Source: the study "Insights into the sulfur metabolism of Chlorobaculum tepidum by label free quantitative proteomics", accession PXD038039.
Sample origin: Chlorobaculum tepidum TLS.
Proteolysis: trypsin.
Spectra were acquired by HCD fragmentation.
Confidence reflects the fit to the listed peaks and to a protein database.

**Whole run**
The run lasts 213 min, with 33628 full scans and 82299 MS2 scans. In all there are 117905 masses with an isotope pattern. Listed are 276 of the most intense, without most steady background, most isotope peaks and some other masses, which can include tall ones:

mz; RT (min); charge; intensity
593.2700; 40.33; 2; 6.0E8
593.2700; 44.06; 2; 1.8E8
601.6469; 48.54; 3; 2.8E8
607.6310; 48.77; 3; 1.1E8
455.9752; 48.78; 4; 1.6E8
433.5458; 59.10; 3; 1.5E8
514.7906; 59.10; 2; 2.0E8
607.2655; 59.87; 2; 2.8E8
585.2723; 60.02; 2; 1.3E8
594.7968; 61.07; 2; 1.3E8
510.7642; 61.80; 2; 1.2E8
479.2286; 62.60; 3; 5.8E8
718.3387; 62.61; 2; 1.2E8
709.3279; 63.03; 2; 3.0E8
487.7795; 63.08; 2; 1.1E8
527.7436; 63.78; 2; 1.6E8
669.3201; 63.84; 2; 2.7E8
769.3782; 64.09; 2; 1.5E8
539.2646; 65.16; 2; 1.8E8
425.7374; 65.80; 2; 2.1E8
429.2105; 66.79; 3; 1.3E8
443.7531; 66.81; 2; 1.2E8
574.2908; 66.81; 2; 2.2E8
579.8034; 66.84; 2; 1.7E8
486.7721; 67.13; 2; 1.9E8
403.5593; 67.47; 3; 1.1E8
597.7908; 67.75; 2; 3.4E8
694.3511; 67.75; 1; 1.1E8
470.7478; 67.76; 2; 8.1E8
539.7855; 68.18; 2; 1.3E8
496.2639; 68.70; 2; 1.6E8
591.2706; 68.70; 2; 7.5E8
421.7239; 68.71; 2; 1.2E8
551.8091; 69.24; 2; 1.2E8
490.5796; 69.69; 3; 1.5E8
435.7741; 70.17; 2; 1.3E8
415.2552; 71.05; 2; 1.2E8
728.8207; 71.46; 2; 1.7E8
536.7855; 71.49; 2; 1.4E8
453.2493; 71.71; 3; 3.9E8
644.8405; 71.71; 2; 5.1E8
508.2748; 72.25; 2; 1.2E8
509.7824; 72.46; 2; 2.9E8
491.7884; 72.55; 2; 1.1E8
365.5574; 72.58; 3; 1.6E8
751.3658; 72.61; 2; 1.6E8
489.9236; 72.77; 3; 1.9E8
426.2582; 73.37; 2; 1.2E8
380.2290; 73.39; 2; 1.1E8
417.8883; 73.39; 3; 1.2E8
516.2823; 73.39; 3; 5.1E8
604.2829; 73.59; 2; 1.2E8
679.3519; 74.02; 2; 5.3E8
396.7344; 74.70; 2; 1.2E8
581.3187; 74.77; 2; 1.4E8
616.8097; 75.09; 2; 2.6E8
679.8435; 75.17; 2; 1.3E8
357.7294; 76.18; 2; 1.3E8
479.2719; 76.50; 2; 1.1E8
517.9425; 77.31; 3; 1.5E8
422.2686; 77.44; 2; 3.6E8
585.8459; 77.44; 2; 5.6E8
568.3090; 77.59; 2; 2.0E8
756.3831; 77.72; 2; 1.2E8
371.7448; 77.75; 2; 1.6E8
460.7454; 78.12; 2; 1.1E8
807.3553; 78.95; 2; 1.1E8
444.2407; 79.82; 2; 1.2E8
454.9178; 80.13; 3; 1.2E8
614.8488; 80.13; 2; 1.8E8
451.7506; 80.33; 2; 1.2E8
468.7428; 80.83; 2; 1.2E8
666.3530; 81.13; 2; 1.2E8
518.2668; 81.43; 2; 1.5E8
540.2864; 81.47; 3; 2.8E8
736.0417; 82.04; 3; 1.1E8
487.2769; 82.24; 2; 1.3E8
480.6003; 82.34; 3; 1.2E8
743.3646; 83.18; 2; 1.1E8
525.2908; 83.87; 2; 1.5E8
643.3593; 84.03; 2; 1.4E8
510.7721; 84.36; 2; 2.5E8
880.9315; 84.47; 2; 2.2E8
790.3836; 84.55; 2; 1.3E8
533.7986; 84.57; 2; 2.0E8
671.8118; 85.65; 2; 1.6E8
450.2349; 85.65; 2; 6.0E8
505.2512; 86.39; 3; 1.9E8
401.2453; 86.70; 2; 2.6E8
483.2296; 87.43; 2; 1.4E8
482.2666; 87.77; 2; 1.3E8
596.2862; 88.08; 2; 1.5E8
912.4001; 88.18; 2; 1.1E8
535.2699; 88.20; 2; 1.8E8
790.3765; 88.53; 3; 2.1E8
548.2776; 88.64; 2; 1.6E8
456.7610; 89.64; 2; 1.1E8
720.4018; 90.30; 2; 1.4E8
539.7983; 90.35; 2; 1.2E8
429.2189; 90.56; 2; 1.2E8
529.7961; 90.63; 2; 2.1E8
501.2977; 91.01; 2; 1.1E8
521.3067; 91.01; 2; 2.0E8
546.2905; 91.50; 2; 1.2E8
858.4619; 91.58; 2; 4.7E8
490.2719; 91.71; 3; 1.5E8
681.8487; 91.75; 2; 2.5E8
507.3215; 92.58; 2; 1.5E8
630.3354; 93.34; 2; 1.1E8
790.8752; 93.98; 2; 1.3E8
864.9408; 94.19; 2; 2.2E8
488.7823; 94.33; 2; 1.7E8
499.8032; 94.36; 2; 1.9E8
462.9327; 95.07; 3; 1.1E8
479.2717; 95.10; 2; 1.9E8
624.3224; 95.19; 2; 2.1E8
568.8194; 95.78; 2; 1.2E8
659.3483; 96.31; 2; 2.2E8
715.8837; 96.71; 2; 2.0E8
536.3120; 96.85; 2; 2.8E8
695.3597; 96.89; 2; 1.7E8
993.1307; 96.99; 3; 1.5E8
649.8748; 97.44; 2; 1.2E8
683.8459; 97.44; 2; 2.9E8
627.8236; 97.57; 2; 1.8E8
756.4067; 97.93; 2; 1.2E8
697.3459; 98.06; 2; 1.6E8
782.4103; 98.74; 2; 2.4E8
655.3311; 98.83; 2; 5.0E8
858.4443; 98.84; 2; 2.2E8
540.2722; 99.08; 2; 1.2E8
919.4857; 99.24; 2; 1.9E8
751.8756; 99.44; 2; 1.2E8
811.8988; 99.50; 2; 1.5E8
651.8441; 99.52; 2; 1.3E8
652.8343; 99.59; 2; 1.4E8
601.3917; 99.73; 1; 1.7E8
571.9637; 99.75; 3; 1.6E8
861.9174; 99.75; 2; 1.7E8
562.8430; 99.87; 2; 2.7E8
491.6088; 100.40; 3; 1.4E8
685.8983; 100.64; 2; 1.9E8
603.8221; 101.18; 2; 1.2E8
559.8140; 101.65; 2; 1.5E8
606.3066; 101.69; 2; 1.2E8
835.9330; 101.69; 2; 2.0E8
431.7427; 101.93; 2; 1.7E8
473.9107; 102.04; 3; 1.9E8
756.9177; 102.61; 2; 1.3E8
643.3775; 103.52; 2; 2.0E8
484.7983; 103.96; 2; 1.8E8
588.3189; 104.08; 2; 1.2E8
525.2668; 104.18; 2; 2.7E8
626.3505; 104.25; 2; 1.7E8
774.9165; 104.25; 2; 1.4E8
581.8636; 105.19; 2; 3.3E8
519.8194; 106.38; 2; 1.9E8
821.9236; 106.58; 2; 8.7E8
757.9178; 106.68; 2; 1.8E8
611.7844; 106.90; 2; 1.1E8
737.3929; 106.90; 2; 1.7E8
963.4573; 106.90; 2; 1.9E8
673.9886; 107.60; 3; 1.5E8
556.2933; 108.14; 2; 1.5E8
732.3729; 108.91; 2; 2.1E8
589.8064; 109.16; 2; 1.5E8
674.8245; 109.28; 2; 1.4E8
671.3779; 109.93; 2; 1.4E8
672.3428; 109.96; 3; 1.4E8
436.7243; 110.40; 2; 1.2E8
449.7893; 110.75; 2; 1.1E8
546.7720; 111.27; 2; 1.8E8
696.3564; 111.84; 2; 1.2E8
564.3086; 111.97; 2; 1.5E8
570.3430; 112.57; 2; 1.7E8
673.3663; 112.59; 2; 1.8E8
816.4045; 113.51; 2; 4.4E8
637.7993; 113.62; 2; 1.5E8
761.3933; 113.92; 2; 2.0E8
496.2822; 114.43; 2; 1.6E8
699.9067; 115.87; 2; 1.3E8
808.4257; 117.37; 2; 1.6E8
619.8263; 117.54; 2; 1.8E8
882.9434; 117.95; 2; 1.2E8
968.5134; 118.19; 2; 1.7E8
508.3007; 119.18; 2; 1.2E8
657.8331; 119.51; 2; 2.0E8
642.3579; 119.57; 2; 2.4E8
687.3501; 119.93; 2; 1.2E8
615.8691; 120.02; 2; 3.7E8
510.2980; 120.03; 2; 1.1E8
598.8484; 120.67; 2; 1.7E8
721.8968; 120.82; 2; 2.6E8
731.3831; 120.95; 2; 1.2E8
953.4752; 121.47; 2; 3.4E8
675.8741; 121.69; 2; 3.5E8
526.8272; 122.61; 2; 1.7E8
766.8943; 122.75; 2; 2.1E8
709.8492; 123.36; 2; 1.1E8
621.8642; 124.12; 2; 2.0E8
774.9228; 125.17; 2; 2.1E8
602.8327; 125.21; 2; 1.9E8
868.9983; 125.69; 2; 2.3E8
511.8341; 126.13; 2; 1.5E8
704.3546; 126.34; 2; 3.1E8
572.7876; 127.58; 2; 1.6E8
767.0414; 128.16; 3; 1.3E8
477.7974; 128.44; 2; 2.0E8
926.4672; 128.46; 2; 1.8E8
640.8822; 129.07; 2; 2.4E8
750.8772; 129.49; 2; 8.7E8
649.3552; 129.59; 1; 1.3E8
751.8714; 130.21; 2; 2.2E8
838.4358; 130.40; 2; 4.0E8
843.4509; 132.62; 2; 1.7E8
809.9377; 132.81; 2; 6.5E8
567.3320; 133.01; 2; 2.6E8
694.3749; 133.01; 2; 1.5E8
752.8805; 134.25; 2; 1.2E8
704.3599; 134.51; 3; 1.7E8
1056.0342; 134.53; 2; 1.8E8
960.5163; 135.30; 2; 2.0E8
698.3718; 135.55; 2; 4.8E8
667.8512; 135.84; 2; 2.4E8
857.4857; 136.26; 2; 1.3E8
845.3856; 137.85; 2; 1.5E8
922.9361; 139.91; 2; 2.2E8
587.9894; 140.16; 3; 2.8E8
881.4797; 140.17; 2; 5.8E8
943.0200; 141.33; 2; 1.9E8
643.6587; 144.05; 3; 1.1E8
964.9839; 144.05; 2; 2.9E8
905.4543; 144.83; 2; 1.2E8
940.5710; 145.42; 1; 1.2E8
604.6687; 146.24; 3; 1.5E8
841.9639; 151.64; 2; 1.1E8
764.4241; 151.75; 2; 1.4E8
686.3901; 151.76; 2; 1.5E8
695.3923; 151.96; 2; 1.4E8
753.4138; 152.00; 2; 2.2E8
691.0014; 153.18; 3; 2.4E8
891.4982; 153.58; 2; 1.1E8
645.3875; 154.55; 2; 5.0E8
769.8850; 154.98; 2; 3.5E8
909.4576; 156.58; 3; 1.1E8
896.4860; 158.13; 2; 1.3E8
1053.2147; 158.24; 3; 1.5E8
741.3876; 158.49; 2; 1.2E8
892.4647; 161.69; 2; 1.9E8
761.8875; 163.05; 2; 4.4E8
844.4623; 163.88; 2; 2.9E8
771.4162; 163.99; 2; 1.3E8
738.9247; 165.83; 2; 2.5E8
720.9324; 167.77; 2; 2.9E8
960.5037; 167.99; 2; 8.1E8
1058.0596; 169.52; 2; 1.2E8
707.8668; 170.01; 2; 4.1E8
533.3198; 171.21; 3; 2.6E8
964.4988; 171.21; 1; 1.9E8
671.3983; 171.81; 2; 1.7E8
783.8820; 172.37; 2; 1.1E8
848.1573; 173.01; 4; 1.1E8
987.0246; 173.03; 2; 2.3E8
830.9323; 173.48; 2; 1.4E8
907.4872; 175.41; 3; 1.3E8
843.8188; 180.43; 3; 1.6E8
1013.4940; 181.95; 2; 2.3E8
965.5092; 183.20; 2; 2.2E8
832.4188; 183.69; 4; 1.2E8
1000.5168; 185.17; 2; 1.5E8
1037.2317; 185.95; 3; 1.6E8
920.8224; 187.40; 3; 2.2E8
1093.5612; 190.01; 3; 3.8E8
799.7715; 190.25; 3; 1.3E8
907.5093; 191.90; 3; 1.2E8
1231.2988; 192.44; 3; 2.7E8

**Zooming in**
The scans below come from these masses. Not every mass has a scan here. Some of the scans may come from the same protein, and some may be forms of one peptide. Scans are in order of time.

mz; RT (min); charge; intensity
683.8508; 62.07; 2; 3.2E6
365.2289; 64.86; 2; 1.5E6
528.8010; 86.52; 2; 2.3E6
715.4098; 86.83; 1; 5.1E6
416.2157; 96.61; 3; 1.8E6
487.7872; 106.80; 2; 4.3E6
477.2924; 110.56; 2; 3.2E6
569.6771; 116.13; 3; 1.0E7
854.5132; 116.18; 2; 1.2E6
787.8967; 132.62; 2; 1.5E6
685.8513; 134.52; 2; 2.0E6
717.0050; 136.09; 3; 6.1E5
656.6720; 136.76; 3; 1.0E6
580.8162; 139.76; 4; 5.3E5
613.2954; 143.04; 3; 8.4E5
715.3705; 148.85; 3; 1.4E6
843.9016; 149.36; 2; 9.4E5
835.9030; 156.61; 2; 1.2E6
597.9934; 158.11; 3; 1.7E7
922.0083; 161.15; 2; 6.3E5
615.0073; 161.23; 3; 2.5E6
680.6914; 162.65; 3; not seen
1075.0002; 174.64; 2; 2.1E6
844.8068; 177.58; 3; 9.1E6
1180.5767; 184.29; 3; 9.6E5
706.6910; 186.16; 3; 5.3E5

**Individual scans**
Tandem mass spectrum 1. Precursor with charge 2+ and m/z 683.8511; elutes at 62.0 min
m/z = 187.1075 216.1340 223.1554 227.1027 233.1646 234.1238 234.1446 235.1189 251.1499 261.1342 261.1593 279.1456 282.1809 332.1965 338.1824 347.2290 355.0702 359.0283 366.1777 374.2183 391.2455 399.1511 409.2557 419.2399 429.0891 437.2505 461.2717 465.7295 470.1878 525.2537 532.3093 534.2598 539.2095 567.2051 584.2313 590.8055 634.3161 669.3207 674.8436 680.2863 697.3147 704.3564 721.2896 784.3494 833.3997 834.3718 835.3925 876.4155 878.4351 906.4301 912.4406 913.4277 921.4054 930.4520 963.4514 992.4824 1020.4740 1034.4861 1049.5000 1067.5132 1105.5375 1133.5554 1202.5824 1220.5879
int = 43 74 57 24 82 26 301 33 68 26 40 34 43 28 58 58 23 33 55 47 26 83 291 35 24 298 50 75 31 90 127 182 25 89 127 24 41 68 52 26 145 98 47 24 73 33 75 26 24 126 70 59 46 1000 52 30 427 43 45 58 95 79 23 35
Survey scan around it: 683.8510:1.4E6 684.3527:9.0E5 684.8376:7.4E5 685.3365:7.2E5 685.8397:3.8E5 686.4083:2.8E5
Possible sequences:
* YTASEGSLPNLSK	likely
Protein: Transcription-repair-coupling factor (mfd, Q8KEN4), if the peptide is right
Interpreted peaks:
- 216.1340: y2-H2O
- 234.1446: y2
- 347.2290: y3
- 461.2717: y4
- 674.8436: precursor-H2O^2+
- 878.4351: a9
- 906.4301: b9
- 1020.4740: b10
- 1133.5554: b11
- 1202.5824: b12-H2O
- 1220.5879: b12

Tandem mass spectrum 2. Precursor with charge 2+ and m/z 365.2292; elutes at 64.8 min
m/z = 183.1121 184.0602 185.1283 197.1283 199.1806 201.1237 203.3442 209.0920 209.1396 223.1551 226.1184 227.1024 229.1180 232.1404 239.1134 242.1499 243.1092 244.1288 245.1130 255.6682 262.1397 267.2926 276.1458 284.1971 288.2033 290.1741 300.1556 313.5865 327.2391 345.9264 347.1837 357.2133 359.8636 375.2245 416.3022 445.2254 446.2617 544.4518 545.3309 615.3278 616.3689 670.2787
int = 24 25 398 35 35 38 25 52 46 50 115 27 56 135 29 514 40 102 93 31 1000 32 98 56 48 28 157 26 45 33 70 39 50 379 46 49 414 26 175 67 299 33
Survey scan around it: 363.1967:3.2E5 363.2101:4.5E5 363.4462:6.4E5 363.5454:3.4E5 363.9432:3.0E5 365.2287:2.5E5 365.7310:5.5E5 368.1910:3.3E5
Possible sequences:
* IAVAIDK	confident
Protein: Dihydroorotate dehydrogenase (pyrDI, Q8KC29)
Interpreted peaks:
- 185.1283: b2
- 201.1237: int ID-CO
- 229.1180: int ID
- 242.1499: int AVA
- 244.1288: y2-H2O
- 245.1130: y2-NH3
- 262.1397: y2
- 284.1971: b3
- 300.1556: int AID
- 357.2133: y3-H2O
- 375.2245: y3
- 446.2617: y4
- 545.3309: y5
- 616.3689: y6

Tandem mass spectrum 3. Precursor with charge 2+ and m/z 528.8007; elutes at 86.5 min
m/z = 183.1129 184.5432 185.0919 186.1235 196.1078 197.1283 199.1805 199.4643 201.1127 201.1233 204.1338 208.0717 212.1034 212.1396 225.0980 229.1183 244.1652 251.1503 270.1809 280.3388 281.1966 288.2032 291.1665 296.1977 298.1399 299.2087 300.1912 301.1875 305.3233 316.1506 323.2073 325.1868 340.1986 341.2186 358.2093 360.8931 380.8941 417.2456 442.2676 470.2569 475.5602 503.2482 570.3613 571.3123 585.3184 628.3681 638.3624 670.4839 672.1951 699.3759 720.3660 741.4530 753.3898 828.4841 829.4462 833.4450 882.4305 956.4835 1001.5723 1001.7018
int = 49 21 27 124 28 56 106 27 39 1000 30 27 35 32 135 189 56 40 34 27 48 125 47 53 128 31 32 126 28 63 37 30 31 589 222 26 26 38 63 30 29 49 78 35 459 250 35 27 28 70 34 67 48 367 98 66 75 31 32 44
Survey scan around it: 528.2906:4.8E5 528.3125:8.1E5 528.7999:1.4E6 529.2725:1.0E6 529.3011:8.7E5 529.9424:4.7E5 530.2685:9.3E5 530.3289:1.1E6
Possible sequences:
* DISIVSTPPK	confident
Protein: Transcription-repair-coupling factor (mfd, Q8KEN4)
Interpreted peaks:
- 201.1233: a2
- 229.1183: b2
- 244.1652: y2
- 298.1399: b3-H2O
- 300.1912: int SIV
- 316.1506: b3
- 323.2073: y3-H2O
- 341.2186: y3
- 442.2676: y4
- 628.3681: y6
- 741.4530: y7
- 828.4841: y8

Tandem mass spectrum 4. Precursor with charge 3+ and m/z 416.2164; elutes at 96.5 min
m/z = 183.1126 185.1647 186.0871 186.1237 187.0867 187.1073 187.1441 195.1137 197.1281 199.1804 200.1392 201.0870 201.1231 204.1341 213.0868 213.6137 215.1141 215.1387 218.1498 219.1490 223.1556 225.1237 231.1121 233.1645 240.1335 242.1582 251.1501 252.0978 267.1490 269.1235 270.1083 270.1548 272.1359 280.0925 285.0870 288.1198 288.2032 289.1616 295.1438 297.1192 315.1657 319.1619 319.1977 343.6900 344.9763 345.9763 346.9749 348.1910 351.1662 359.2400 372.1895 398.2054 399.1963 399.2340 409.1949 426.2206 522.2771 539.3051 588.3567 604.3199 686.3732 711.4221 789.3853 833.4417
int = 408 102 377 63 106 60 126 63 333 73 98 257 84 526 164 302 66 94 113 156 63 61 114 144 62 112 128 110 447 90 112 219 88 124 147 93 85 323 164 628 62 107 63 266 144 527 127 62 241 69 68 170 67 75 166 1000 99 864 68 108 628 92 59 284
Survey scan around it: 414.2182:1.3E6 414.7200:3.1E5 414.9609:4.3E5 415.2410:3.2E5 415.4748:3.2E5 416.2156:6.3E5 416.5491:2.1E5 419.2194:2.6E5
Possible sequences:
* EGQVFFLHNR	confident
Protein: Transcription-repair-coupling factor (mfd, Q8KEN4)
Interpreted peaks:
- 213.6137: y3^2+
- 270.1548: y4^2+
- 272.1359: y2-NH3
- 289.1616: y2
- 297.1192: b3-H2O
- 343.6900: y5^2+
- 409.1949: y3-NH3
- 426.2206: y3
- 522.2771: y4-NH3
- 539.3051: y4
- 686.3732: y5
- 833.4417: y6

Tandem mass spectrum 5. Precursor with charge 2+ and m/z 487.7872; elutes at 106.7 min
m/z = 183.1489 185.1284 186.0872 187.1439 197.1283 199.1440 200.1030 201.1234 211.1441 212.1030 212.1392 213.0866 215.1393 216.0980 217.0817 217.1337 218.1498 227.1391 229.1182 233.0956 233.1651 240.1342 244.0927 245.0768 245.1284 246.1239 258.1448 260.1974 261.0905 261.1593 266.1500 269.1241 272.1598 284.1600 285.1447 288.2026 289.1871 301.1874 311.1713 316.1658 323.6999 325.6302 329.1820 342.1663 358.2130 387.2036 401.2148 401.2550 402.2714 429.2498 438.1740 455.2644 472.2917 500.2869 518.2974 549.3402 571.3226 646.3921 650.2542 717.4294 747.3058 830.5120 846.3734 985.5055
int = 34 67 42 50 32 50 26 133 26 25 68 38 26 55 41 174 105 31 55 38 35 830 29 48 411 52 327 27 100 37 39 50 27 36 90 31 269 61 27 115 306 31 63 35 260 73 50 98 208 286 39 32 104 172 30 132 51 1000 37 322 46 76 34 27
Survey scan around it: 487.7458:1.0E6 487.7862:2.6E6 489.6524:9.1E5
Possible sequences:
* GSLAPFIAAK	confident
Protein: Transcription-repair-coupling factor (mfd, Q8KEN4)
Interpreted peaks:
- 185.1284: int LA
- 201.1234: y2-NH3
- 217.1337: int PF-CO
- 218.1498: y2
- 233.1651: int FI-CO
- 240.1342: b3-H2O
- 245.1284: int PF
- 258.1448: b3
- 261.1593: int FI
- 272.1598: y3-NH3
- 289.1871: y3
- 301.1874: a4
- 311.1713: b4-H2O
- 316.1658: int APF
- 323.6999: y6^2+
- 329.1820: b4
- 358.2130: int PFI
- 402.2714: y4
- 429.2498: int LAPF
- 500.2869: int PFIAA
- 549.3402: y5
- 646.3921: y6
- 717.4294: y7
- 830.5120: y8

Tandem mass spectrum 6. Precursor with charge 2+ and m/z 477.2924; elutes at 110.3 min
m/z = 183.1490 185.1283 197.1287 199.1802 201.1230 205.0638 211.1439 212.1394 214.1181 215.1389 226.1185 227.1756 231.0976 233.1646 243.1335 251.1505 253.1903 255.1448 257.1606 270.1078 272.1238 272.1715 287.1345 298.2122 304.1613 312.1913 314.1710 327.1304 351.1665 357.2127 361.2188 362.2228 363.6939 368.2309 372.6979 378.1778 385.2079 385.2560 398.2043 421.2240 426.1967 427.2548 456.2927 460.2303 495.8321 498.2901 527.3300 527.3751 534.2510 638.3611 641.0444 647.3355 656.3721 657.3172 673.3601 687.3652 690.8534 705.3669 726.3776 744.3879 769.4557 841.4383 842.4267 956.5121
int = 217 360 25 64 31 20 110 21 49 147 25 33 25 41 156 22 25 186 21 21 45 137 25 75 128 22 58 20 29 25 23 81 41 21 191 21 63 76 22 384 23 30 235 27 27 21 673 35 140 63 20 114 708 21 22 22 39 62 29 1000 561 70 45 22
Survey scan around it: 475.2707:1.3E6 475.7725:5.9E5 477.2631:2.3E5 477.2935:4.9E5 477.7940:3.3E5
Possible sequences:
* ALLEAALPR	confident
Protein: Transcription-repair-coupling factor (mfd, Q8KEN4)
Interpreted peaks:
- 183.1490: int LP-CO
- 185.1283: b2
- 199.1802: int LL-CO
- 211.1439: int LP
- 215.1389: int LE-CO
- 227.1756: int LL
- 243.1335: int LE
- 255.1448: y2-NH3
- 272.1238: int EAA
- 272.1715: y2
- 298.2122: b3
- 314.1710: int LEA
- 368.2309: y3-NH3
- 385.2079: int LEAA
- 385.2560: y3
- 427.2548: b4
- 456.2927: y4
- 498.2901: b5
- 527.3300: y5
- 638.3611: y6-H2O
- 656.3721: y6
- 769.4557: y7

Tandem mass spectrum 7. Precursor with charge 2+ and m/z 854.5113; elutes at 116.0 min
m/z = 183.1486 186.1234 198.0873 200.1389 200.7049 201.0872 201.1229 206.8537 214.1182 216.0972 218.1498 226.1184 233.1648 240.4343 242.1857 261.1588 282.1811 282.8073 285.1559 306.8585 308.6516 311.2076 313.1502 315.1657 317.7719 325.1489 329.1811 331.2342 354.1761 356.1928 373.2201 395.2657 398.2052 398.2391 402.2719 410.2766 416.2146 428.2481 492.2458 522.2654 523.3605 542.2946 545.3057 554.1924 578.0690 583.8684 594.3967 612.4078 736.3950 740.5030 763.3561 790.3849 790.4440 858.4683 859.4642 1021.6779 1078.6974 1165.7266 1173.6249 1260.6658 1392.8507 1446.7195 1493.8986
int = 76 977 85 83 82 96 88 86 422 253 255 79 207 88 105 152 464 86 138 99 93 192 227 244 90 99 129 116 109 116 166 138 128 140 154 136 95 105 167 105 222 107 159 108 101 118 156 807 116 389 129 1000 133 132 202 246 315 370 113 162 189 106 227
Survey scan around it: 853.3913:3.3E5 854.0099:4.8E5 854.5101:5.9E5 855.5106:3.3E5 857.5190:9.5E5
Possible sequences:
* NVTGGLSGPAIKPIALAK isolated at M+1	confident
Protein: Dihydroorotate dehydrogenase (pyrDI, Q8KC29)
Interpreted peaks:
- 186.1234: a2
- 198.0873: int TGG-H2O
- 200.1389: y2-H2O
- 201.1229: y2-NH3
- 214.1182: b2
- 216.0972: int TGG
- 218.1498: y2
- 226.1184: int GPA
- 242.1857: int IK
- 282.1811: int PAI
- 313.1502: int SGPA
- 315.1657: b3
- 329.1811: int TGGL
- 331.2342: y3
- 354.1761: b4-H2O
- 395.2657: int PIAL
- 402.2719: y4
- 410.2766: int PAIK
- 542.2946: b6
- 612.4078: y6
- 740.5030: y7
- 1021.6779: y10
- 1078.6974: y11
- 1165.7266: y12
- 1392.8507: y15
- 1493.8986: y16

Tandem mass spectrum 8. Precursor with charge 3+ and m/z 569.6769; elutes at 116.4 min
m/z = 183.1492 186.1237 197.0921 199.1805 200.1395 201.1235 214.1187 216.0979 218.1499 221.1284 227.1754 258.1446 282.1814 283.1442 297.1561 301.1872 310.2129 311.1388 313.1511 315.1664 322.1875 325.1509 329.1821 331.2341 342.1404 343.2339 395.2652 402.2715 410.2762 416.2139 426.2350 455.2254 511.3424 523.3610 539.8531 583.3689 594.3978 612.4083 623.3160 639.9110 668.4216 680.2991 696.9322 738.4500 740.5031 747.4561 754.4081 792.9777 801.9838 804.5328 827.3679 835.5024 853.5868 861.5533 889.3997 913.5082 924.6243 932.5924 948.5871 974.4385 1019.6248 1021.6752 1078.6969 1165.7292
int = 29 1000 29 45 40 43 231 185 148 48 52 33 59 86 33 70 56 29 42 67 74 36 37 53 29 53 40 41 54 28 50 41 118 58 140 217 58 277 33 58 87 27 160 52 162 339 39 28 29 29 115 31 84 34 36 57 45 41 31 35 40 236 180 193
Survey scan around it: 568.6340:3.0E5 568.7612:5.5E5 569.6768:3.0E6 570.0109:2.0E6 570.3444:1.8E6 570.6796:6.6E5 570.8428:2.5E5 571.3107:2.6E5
Possible sequences:
* NVTGGLSGPAIKPIALAK	confident
Protein: Dihydroorotate dehydrogenase (pyrDI, Q8KC29)
Interpreted peaks:
- 186.1237: a2
- 197.0921: b2-NH3
- 200.1395: y2-H2O
- 201.1235: y2-NH3
- 214.1187: b2
- 216.0979: int TGG
- 218.1499: y2
- 258.1446: int VTG
- 282.1814: int PAI
- 297.1561: b3-H2O
- 313.1511: int SGPA
- 315.1664: b3
- 329.1821: int TGGL
- 331.2341: y3
- 395.2652: int PIAL
- 402.2715: y4
- 410.2762: int PAIK
- 511.3424: y10^2+
- 539.8531: y11^2+
- 583.3689: y12^2+
- 612.4083: y6
- 639.9110: y13^2+
- 668.4216: y14^2+
- 696.9322: y15^2+
- 738.4500: y16-H2O^2+
- 740.5031: y7
- 747.4561: y16^2+
- 853.5868: y8
- 924.6243: y9
- 1021.6752: y10
- 1078.6969: y11
- 1165.7292: y12

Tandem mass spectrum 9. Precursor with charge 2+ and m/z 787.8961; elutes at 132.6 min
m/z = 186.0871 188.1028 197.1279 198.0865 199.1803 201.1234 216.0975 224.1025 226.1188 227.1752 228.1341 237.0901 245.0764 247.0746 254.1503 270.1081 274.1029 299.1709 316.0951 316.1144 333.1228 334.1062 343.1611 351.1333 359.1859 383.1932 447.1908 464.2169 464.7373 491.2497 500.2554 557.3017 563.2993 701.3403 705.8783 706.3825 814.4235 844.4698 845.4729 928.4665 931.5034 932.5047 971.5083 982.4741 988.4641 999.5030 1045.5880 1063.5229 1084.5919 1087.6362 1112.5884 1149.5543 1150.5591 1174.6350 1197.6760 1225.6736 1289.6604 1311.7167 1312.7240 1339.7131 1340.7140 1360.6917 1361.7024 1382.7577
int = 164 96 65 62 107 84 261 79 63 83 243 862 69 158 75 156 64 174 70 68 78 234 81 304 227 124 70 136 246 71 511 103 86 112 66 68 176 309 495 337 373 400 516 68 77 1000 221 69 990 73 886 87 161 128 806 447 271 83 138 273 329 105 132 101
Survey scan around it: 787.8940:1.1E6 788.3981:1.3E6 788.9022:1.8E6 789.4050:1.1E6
Possible sequences:
* NTADELSPALGMLSR	probable
Protein: Transcription-repair-coupling factor (mfd, Q8KEN4)
Interpreted peaks:
- 188.1028: a2
- 198.0865: b2-H2O
- 216.0975: b2
- 270.1081: b3-NH3
- 563.2993: y5
- 844.4698: y8
- 931.5034: y9
- 932.5047: y9 13C
Another precursor seems to contribute: AMRPSGTLNAIINAM[Oxidation] (2+), giving y2 237.0901, y3 351.1333, b3 359.1859, y4 464.2169, b7 701.3403, b8 814.4235, b9 928.4665, b10 999.5030, b11 1112.5884, b12 1225.6736, b13 1339.7131

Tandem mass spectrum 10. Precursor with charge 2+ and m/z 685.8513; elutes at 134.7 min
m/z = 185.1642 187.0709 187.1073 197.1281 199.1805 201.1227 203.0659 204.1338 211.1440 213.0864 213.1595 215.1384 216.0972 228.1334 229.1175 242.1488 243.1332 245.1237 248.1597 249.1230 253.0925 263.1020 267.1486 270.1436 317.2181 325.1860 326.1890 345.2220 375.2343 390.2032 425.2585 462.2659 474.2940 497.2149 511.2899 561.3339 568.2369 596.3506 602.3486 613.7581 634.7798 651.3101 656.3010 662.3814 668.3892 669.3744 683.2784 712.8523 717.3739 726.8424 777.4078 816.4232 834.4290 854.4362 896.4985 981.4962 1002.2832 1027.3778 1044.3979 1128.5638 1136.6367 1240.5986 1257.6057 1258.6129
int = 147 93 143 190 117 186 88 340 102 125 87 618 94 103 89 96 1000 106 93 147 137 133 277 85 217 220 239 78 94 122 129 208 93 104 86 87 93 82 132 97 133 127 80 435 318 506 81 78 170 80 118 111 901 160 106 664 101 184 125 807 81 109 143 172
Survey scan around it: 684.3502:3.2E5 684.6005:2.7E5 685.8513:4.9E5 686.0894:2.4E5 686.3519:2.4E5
Possible sequences:
* IEFFGDTVSSLR	confident
Protein: Transcription-repair-coupling factor (mfd, Q8KEN4)
Interpreted peaks:
- 187.1073: int VS
- 201.1227: int TV
- 215.1384: a2
- 243.1332: b2
- 375.2343: y3
- 390.2032: b3
- 462.2659: y4
- 561.3339: y5
- 662.3814: y6
- 777.4078: y7
- 816.4232: y8-H2O
- 834.4290: y8
- 981.4962: y9
- 1128.5638: y10
- 1257.6057: y11
- 1258.6129: y11 13C

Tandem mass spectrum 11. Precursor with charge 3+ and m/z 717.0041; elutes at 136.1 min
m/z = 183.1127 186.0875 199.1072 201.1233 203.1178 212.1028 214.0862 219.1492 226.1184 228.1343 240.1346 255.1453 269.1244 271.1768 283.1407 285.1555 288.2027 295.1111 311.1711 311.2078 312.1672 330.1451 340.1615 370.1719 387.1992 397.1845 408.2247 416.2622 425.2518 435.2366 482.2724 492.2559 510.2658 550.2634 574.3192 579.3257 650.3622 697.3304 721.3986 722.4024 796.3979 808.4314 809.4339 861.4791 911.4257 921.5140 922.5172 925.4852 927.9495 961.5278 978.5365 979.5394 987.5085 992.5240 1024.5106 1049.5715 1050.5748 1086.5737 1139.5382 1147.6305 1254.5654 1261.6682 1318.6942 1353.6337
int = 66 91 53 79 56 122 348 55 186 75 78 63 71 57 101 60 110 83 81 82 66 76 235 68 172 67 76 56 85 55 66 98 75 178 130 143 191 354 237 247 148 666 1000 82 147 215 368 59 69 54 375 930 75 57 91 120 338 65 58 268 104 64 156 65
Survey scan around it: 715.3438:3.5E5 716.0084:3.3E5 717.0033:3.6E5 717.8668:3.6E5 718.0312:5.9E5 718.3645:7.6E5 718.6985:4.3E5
Possible sequences:
* FM[Oxidation]SVGEKVDDLDVFYPDR isolated at M+1	probable
Protein: Signal recognition particle protein (ffh, Q8KD87)
Interpreted peaks:
- 295.1111: b2
- 340.1615: y5-H2O^2+
- 370.1719: y3-NH3
- 387.1992: y3
- 550.2634: y4
- 697.3304: y5
- 796.3979: y6
- 911.4257: y7
- 1024.5106: y8
- 1139.5382: y9
- 1254.5654: y10
- 1353.6337: y11

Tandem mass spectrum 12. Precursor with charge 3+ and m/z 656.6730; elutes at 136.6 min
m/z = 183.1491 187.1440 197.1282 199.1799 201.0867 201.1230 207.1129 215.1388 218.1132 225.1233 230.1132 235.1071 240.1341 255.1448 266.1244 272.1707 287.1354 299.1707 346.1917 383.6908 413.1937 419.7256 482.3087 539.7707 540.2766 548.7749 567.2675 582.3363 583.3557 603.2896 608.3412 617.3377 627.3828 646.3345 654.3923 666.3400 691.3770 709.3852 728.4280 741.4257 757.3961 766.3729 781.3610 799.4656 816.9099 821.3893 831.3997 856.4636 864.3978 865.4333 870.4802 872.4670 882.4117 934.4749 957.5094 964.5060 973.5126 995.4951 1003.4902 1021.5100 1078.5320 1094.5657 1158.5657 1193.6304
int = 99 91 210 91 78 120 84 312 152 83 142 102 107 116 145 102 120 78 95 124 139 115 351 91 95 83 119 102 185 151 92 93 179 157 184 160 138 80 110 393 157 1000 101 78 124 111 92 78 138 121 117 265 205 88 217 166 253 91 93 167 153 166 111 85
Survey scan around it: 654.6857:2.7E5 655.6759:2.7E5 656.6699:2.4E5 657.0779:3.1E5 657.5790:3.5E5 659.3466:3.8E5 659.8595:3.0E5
Possible sequences:
* HQFPGVDTLTMSATPIPR	confident
Protein: Transcription-repair-coupling factor (mfd, Q8KEN4)
Interpreted peaks:
- 255.1448: y2-NH3
- 266.1244: b2
- 272.1707: y2
- 413.1937: b3
- 482.3087: y4
- 539.7707: b10-H2O^2+
- 540.2766: b10-H2O^2+ 13C
- 548.7749: b10^2+
- 567.2675: b5
- 583.3557: y5
- 654.3923: y6
- 666.3400: b6
- 741.4257: y7
- 781.3610: b7
- 864.3978: b8-H2O
- 872.4670: y8
- 882.4117: b8
- 973.5126: y9
- 995.4951: b9
- 1078.5320: b10-H2O

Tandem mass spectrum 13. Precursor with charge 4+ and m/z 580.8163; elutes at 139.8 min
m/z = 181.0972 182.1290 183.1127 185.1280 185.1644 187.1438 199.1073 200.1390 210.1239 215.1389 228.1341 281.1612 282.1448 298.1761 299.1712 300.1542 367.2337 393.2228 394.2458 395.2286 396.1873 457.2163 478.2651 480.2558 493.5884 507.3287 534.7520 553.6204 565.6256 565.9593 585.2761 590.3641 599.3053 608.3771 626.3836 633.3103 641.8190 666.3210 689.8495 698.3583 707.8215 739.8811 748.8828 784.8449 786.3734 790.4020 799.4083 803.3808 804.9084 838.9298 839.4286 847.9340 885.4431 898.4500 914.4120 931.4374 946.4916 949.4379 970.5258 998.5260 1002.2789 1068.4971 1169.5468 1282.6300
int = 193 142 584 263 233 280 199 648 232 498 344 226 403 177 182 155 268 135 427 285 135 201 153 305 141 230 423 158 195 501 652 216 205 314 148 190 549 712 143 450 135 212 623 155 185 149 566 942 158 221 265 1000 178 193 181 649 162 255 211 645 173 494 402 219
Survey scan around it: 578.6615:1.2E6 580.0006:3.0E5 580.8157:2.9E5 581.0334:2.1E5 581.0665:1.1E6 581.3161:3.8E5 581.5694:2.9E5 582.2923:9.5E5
Possible sequences:
* QVAILTPTTILTHQHGESFAR	confident
Protein: Transcription-repair-coupling factor (mfd, Q8KEN4)
Interpreted peaks:
- 181.0972: int TP-H2O
- 185.1280: int AI
- 187.1438: int LT-CO
- 199.1073: int TP
- 200.1390: a2
- 210.1239: b2-H2O
- 215.1389: int LT
- 228.1341: b2
- 281.1612: b3-H2O
- 282.1448: b3-NH3
- 299.1712: b3
- 300.1542: int TPT
- 393.2228: y3
- 394.2458: b4-H2O
- 395.2286: b4-NH3
- 457.2163: y8-H2O^2+
- 480.2558: y4
- 507.3287: b5-H2O
- 534.7520: y9^2+
- 565.6256: y15^3+
- 585.2761: y10^2+
- 599.3053: y16^3+
- 608.3771: b6-H2O
- 626.3836: b6
- 633.3103: y11-NH3^2+
- 641.8190: y11^2+
- 666.3210: y6
- 689.8495: y12-NH3^2+
- 698.3583: y12^2+
- 739.8811: y13-H2O^2+
- 748.8828: y13^2+
- 790.4020: y14-H2O^2+
- 799.4083: y14^2+
- 803.3808: y7
- 838.9298: y15-H2O^2+
- 839.4286: y15-NH3^2+
- 847.9340: y15^2+
- 898.4500: y16^2+
- 914.4120: y8-NH3
- 931.4374: y8
- 946.4916: y17-NH3^2+
- 1068.4971: y9
- 1169.5468: y10
- 1282.6300: y11

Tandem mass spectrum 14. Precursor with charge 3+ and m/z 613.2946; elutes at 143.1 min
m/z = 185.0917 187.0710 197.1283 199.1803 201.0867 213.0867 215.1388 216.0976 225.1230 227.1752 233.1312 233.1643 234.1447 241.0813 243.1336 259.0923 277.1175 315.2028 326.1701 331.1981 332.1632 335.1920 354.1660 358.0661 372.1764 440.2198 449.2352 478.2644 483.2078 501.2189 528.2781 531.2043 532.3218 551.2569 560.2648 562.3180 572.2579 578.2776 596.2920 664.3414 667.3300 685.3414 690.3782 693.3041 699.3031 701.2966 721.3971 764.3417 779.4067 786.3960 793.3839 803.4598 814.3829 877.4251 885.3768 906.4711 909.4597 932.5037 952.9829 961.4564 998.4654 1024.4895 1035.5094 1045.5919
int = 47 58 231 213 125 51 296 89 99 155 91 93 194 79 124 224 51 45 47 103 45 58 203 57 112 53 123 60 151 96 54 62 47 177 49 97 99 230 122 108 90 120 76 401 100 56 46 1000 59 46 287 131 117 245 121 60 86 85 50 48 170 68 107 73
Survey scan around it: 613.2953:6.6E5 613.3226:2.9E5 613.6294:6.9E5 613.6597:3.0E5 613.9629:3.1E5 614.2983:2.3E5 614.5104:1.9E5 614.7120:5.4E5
Possible sequences:
* EIEELAEFIADENTSK	confident
Protein: Transcription-repair-coupling factor (mfd, Q8KEN4)
Interpreted peaks:
- 187.0710: int AD
- 201.0867: int AE
- 215.1388: a2
- 216.0976: int NT
- 225.1230: y4^2+
- 234.1447: y2
- 241.0813: int EE-H2O
- 243.1336: b2
- 259.0923: int EE
- 277.1175: int EF
- 335.1920: y3
- 354.1660: b3-H2O
- 372.1764: b3
- 449.2352: y4
- 483.2078: b4-H2O
- 501.2189: b4
- 560.2648: y5-H2O
- 578.2776: y5
- 596.2920: b5-H2O
- 667.3300: b6-H2O
- 685.3414: b6
- 693.3041: y6
- 764.3417: y7
- 814.3829: b7
- 877.4251: y8
- 961.4564: b8
- 1024.4895: y9

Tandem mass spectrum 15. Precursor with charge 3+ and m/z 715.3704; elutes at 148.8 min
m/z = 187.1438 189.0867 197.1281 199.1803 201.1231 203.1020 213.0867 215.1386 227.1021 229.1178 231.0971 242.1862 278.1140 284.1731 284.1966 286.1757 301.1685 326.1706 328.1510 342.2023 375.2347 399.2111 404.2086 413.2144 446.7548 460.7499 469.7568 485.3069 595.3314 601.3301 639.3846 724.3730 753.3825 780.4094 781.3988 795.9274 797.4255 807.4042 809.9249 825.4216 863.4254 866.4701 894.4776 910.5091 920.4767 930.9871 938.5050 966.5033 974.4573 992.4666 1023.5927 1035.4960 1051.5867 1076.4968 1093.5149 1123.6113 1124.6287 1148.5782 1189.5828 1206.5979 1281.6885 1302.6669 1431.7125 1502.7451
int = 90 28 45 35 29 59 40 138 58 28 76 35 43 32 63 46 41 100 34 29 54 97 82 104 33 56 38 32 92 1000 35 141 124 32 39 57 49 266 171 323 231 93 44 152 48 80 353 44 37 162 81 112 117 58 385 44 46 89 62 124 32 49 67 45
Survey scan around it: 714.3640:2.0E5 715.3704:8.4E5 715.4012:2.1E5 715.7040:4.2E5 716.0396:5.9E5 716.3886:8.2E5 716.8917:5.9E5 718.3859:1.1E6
Possible sequences:
* NRQPVETIITEFDPETVR	confident
Protein: Transcription-repair-coupling factor (mfd, Q8KEN4)
Interpreted peaks:
- 187.1438: int TI-CO
- 197.1281: int PV
- 201.1231: int TV
- 203.1020: int ET-CO
- 213.0867: int DP
- 215.1386: int TI
- 227.1021: int PE
- 229.1178: int VE
- 231.0971: int ET
- 301.1685: y5^2+
- 326.1706: int PVE
- 328.1510: int PET
- 375.2347: y3
- 399.2111: b3
- 404.2086: b7-H2O^2+
- 413.2144: b7^2+
- 460.7499: b8-H2O^2+
- 469.7568: b8^2+
- 595.3314: b5
- 601.3301: y5
- 724.3730: b6
- 797.4255: a7
- 807.4042: b7-H2O
- 825.4216: b7
- 863.4254: y7
- 910.5091: a8
- 938.5050: b8
- 974.4573: y8-H2O
- 992.4666: y8
- 1023.5927: a9
- 1051.5867: b9
- 1076.4968: y9-NH3
- 1093.5149: y9
- 1189.5828: y10-NH3
- 1206.5979: y10
- 1281.6885: b11
- 1302.6669: y11-NH3

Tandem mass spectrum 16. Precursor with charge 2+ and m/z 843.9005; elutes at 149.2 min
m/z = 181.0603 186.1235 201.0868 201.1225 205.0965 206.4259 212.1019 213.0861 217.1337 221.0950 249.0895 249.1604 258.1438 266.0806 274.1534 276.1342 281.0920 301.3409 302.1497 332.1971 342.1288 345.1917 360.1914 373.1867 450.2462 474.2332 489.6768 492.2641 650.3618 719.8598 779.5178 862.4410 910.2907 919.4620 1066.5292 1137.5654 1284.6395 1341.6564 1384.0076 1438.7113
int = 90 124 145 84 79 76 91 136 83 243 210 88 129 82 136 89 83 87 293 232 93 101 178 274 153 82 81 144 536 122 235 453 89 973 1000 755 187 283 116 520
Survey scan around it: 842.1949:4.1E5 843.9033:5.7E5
Possible sequences:
* M[Oxidation]TPGFAFGPDSIFQR	confident
Protein: Transcription-repair-coupling factor (mfd, Q8KEN4)
Interpreted peaks:
- 201.1225: int SI
- 205.0965: int GF
- 213.0861: int PD
- 221.0950: a2
- 249.0895: b2
- 276.1342: int FQ
- 302.1497: int PGF
- 373.1867: int PGFA
- 450.2462: y3
- 650.3618: y5
- 719.8598: y13^2+
- 862.4410: y7
- 919.4620: y8
- 1066.5292: y9
- 1137.5654: y10
- 1284.6395: y11
- 1341.6564: y12
- 1438.7113: y13

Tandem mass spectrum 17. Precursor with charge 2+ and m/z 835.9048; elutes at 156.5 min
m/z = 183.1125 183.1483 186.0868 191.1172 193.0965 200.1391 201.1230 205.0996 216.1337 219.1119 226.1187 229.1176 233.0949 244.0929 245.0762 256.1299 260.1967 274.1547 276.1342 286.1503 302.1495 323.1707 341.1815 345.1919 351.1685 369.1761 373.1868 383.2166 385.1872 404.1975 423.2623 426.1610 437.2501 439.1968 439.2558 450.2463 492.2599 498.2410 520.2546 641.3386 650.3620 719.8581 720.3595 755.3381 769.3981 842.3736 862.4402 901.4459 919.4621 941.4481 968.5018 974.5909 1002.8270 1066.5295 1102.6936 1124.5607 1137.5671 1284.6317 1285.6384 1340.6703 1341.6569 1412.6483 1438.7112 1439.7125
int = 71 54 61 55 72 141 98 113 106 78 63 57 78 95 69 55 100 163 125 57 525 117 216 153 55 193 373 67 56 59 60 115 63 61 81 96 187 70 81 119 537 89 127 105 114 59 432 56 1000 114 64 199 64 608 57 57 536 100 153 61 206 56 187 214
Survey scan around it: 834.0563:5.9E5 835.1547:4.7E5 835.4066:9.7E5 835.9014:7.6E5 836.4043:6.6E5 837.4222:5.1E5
Relative to scan 16, this peptide measures about 15.99 Da lighter. Recurring here: that scan's y7, y8, y9, y10, y11, y12, y13 and y13^2+. Moved by the same mass: that scan's b2 to 233.0949.
Possible sequences:
* MTPGFAFGPDSIFQR	confident
Protein: Transcription-repair-coupling factor (mfd, Q8KEN4)
Interpreted peaks:
- 183.1125: int SI-H2O
- 191.1172: int FA-CO
- 201.1230: int SI
- 205.0996: a2
- 219.1119: int FA
- 233.0949: b2
- 256.1299: int TPG
- 276.1342: int FQ
- 286.1503: y2-NH3
- 302.1495: a3
- 373.1868: int PGFA
- 450.2463: y3
- 520.2546: int PGFAF
- 650.3620: y5
- 719.8581: y13^2+
- 720.3595: y13^2+ 13C
- 862.4402: y7
- 901.4459: y8-H2O
- 919.4621: y8
- 1066.5295: y9
- 1137.5671: y10
- 1284.6317: y11
- 1285.6384: y11 13C
- 1341.6569: y12
- 1438.7112: y13
- 1439.7125: y13 13C

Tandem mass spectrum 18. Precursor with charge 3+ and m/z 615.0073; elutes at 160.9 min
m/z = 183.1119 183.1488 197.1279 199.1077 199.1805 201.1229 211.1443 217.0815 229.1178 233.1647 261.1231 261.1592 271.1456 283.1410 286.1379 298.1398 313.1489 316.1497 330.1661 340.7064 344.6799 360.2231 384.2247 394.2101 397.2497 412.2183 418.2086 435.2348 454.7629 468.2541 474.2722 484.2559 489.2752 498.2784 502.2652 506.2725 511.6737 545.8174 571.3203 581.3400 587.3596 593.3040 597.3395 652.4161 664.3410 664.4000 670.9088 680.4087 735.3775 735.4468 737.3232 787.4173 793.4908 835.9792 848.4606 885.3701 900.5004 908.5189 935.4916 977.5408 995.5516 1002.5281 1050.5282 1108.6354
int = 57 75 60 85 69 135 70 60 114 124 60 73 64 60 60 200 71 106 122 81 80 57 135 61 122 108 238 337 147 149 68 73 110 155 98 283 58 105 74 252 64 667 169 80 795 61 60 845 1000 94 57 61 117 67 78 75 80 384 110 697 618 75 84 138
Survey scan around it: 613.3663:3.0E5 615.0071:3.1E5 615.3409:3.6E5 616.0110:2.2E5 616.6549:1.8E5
Possible sequences:
* RPVDLVLDSLAASAPYR	confident
Protein: Transcription-repair-coupling factor (mfd, Q8KEN4)
Interpreted peaks:
- 183.1119: int SL-H2O
- 197.1279: int PV
- 201.1229: int SL
- 229.1178: int DL
- 261.1231: int PY
- 298.1398: int LDS-H2O
- 316.1497: int LDS
- 340.7064: b6^2+
- 397.2497: b7^2+
- 418.2086: y3-NH3
- 435.2348: y3
- 454.7629: b8^2+
- 468.2541: b4
- 489.2752: b9-H2O^2+
- 498.2784: b9^2+
- 506.2725: y4
- 545.8174: b10-H2O^2+
- 581.3400: b5
- 593.3040: y5
- 652.4161: a6
- 664.3410: y6
- 680.4087: b6
- 735.3775: y7
- 793.4908: b7
- 848.4606: y8
- 908.5189: b8
- 935.4916: y9
- 977.5408: b9-H2O
- 995.5516: b9
- 1050.5282: y10
- 1108.6354: b10

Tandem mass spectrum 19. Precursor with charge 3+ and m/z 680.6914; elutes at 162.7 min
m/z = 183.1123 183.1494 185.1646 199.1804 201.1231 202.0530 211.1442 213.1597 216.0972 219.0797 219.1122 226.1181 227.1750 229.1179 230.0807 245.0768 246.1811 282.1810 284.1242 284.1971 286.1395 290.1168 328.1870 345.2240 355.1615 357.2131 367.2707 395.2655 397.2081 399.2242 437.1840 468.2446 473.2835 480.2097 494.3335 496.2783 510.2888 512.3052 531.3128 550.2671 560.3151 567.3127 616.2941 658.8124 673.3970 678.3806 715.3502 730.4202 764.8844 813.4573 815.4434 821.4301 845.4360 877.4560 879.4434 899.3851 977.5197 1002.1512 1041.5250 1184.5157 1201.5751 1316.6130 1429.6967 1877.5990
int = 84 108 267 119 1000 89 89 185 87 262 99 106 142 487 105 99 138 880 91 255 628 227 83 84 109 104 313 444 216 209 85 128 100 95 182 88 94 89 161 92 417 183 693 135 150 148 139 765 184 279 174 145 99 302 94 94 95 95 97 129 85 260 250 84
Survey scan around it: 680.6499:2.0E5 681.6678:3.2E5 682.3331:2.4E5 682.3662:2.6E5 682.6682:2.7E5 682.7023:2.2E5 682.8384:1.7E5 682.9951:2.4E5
Possible sequences:
* DLGLLVIDEEQHFGVEVK	confident
Protein: Transcription-repair-coupling factor (mfd, Q8KEN4)
Interpreted peaks:
- 201.1231: a2
- 229.1179: b2
- 246.1811: y2
- 284.1971: int LGL
- 286.1395: b3
- 328.1870: int VID
- 357.2131: y3-H2O
- 399.2242: b4
- 512.3052: b5
- 531.3128: y5
- 658.8124: y11^2+
- 678.3806: y6
- 715.3502: y12^2+
- 764.8844: y13^2+
- 815.4434: y7
- 821.4301: y14^2+
- 1201.5751: y10
- 1316.6130: y11
- 1429.6967: y12

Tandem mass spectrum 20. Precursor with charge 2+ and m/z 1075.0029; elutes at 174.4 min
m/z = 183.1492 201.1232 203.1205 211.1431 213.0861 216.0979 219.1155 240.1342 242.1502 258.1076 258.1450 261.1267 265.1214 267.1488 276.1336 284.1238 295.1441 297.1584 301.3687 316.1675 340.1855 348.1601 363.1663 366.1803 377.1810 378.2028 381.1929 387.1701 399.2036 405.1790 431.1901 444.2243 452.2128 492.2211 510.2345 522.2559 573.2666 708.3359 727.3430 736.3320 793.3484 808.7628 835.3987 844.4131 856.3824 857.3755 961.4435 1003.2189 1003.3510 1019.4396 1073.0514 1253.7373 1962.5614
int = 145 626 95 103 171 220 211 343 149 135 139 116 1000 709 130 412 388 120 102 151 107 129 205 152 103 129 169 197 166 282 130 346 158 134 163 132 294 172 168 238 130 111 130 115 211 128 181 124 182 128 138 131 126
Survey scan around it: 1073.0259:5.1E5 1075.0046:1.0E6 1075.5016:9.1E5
Possible sequences:
* FFSQPDAPAFQEYVGSLM[Oxidation]V	probable
Protein: Dihydroorotate dehydrogenase (pyrDI, Q8KC29)
Interpreted peaks:
- 201.1232: y2-CH4SO
- 240.1342: int APA
- 258.1450: int GSL
- 265.1214: y2
- 267.1488: a2
- 284.1238: int PDA
- 295.1441: b2
- 316.1675: int PAF
- 348.1601: int SLM[Oxidation]
- 363.1663: int FSQ
- 378.2028: y3
- 405.1790: int FQE
- 444.2243: int PAFQ
- 452.2128: int PDAPA
- 492.2211: b4-H2O
- 510.2345: b4
- 522.2559: y5
- 573.2666: int PAFQE
- 736.3320: int PAFQEY
- 793.3484: b7
- 961.4435: b9

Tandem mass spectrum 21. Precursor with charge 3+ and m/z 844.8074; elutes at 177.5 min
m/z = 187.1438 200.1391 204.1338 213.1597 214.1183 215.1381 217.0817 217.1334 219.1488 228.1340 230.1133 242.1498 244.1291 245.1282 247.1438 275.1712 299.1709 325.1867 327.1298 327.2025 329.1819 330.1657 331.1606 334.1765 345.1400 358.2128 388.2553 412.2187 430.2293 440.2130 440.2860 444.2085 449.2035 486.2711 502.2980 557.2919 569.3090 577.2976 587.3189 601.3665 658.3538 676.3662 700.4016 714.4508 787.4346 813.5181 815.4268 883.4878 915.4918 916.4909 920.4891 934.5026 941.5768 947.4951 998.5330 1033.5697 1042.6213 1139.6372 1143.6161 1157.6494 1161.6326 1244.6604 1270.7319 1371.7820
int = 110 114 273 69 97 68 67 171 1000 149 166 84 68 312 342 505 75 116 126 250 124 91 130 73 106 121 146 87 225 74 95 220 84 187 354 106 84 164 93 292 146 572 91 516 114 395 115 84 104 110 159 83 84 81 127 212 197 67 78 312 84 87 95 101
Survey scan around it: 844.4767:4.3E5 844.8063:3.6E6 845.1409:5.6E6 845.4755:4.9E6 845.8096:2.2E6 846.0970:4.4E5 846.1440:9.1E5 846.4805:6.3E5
Possible sequences:
* FVSDKVPFLQTLDTQVIVNIAGK	confident
Protein: Dihydroorotate dehydrogenase (pyrDI, Q8KC29)
Interpreted peaks:
- 187.1438: int TL-CO
- 200.1391: int QV-CO
- 204.1338: y2
- 213.1597: int VI
- 214.1183: int VN
- 215.1381: int TL
- 217.0817: int DT
- 217.1334: int PF-CO
- 219.1488: a2
- 228.1340: int QV
- 230.1133: int QT
- 242.1498: int LQ
- 244.1291: int DK
- 245.1282: int PF
- 247.1438: b2
- 275.1712: y3
- 299.1709: int NIA
- 327.1298: int DTQ-H2O
- 327.2025: int IVN
- 329.1819: int TQV
- 330.1657: int TLD
- 331.1606: int SDK
- 334.1765: b3
- 345.1400: int DTQ
- 358.2128: int PFL
- 388.2553: y4
- 430.2293: int VSDK
- 440.2860: int QVIV
- 444.2085: int DTQV
- 449.2035: b4
- 486.2711: int PFLQ
- 502.2980: y5
- 577.2976: b5
- 587.3189: int PFLQT
- 601.3665: y6
- 658.3538: b6-H2O
- 676.3662: b6
- 700.4016: int PFLQTL
- 714.4508: y7
- 813.5181: y8
- 920.4891: b8
- 941.5768: y9
- 1033.5697: b9
- 1042.6213: y10
- 1139.6372: y11-H2O
- 1157.6494: y11
- 1161.6326: b10
- 1244.6604: b11-H2O
- 1270.7319: y12
- 1371.7820: y13

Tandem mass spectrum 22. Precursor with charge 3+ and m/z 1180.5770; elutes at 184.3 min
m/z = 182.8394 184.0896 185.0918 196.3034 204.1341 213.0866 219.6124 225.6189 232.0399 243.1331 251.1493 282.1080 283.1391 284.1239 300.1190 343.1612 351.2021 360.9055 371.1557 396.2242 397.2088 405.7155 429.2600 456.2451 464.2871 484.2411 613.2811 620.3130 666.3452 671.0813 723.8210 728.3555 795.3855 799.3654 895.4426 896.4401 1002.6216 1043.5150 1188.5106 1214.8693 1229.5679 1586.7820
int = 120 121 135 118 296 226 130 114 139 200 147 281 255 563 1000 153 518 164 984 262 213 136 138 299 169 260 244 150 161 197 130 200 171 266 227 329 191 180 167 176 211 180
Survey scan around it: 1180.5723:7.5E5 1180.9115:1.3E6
Possible sequences:
* SPDAIEWIPANLHSGFAFGELNLYTESDIFGK isolated at M+1	likely
* SPDAIEWIPANLHSGFAFGELN[Deamidated]LYTESDIFGK	unlikely
Protein: Transcription-repair-coupling factor (mfd, Q8KEN4)
Interpreted peaks (first sequence):
- 185.0918: b2
- 204.1341: y2
- 213.0866: int PD
- 243.1331: int IE
- 251.1493: int LH
- 282.1080: b3-H2O
- 283.1391: int PAN
- 284.1239: int PDA
- 300.1190: b3
- 343.1612: a4
- 351.2021: y3
- 371.1557: b4
- 396.2242: int IPAN
- 397.2088: int PDAI
- 456.2451: a5
- 464.2871: y4
- 484.2411: b5
- 613.2811: b6
- 620.3130: int PANLHS
- 666.3452: y6
- 795.3855: y7
- 799.3654: b7
- 896.4401: y8

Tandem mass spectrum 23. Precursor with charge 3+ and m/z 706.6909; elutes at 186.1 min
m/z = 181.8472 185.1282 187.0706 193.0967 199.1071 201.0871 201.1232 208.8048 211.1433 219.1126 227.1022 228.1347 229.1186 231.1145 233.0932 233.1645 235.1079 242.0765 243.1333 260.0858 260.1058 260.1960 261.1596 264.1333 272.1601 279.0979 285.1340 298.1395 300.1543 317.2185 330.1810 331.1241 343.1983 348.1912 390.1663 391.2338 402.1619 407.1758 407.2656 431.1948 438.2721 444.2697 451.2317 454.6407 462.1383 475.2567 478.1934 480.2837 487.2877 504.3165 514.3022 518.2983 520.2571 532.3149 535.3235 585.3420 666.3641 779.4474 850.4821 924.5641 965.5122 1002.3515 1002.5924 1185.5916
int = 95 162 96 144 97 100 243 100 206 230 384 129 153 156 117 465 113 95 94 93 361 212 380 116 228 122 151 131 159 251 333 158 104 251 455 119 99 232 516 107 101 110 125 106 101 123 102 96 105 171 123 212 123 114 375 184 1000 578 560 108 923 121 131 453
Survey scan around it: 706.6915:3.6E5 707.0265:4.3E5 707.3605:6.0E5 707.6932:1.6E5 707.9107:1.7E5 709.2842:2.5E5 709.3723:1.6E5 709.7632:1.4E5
Possible sequences:
* LFSLAAGSDAGYDALMQFLK	confident
Protein: Transcription-repair-coupling factor (mfd, Q8KEN4)
Interpreted peaks:
- 185.1282: int LA
- 187.0706: int DA
- 201.1232: int SL
- 233.1645: a2
- 235.1079: int FS
- 242.0765: int GSD-H2O
- 260.0858: int GSD
- 260.1058: int MQ
- 260.1960: y2
- 261.1596: b2
- 272.1601: int SLA
- 279.0979: int YD
- 300.1543: int DAL
- 330.1810: b3-H2O
- 331.1241: int AGSD
- 343.1983: int SLAA
- 348.1912: b3
- 407.1758: int MQF
- 407.2656: y3
- 431.1948: int DALM
- 504.3165: a5
- 514.3022: b5-H2O
- 518.2983: y4-NH3
- 520.2571: int LMQF
- 532.3149: b5
- 535.3235: y4
- 585.3420: b6-H2O
- 666.3641: y5
- 779.4474: y6
- 850.4821: y7
- 965.5122: y8
- 1185.5916: y10

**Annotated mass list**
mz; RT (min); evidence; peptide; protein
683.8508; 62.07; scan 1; YTASEGSLPNLSK (uncertain); mfd, if the peptide is right
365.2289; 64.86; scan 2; IAVAIDK; pyrDI
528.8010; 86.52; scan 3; DISIVSTPPK; mfd
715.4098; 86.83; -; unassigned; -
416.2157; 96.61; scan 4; EGQVFFLHNR; mfd
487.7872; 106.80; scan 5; GSLAPFIAAK; mfd
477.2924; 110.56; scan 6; ALLEAALPR; mfd
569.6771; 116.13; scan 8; NVTGGLSGPAIKPIALAK; pyrDI
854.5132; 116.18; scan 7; NVTGGLSGPAIKPIALAK isolated at M+1; pyrDI
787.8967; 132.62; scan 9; NTADELSPALGMLSR; mfd
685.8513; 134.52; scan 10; IEFFGDTVSSLR; mfd
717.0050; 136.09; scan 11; FM[Oxidation]SVGEKVDDLDVFYPDR isolated at M+1; ffh
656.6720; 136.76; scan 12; HQFPGVDTLTMSATPIPR; mfd
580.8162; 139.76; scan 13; QVAILTPTTILTHQHGESFAR; mfd
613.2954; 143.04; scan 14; EIEELAEFIADENTSK; mfd
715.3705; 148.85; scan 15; NRQPVETIITEFDPETVR; mfd
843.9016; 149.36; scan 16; M[Oxidation]TPGFAFGPDSIFQR; mfd
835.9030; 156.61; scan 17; MTPGFAFGPDSIFQR; mfd
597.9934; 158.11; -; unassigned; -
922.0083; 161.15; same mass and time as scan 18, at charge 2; RPVDLVLDSLAASAPYR; mfd
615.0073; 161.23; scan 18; RPVDLVLDSLAASAPYR; mfd
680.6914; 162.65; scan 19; DLGLLVIDEEQHFGVEVK; mfd
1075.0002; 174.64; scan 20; FFSQPDAPAFQEYVGSLM[Oxidation]V; pyrDI
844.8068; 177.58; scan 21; FVSDKVPFLQTLDTQVIVNIAGK; pyrDI
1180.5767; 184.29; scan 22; SPDAIEWIPANLHSGFAFGELNLYTESDIFGK isolated at M+1 (uncertain); mfd
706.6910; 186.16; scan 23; LFSLAAGSDAGYDALMQFLK; mfd

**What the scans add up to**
- Scans 2, 7, 8, 20 and 21: 4 peptides of Dihydroorotate dehydrogenase (pyrDI, Q8KC29). These scans cover residues 83-105, 212-229 and 280-305 of its 305 residues.
- Scans 3, 4, 5, 6, 9, 10, 12, 13, 14, 15, 16, 17, 18, 19, 22 and 23: 15 peptides of Transcription-repair-coupling factor (mfd, Q8KEN4). These scans cover residues 40-56, 80-89, 125-139, 166-185, 221-232, 292-300, 354-401, 524-538, 598-618, 669-686, 691-708, 719-746 and 756-765 of its 1113 residues. Scan 1 may belong here too.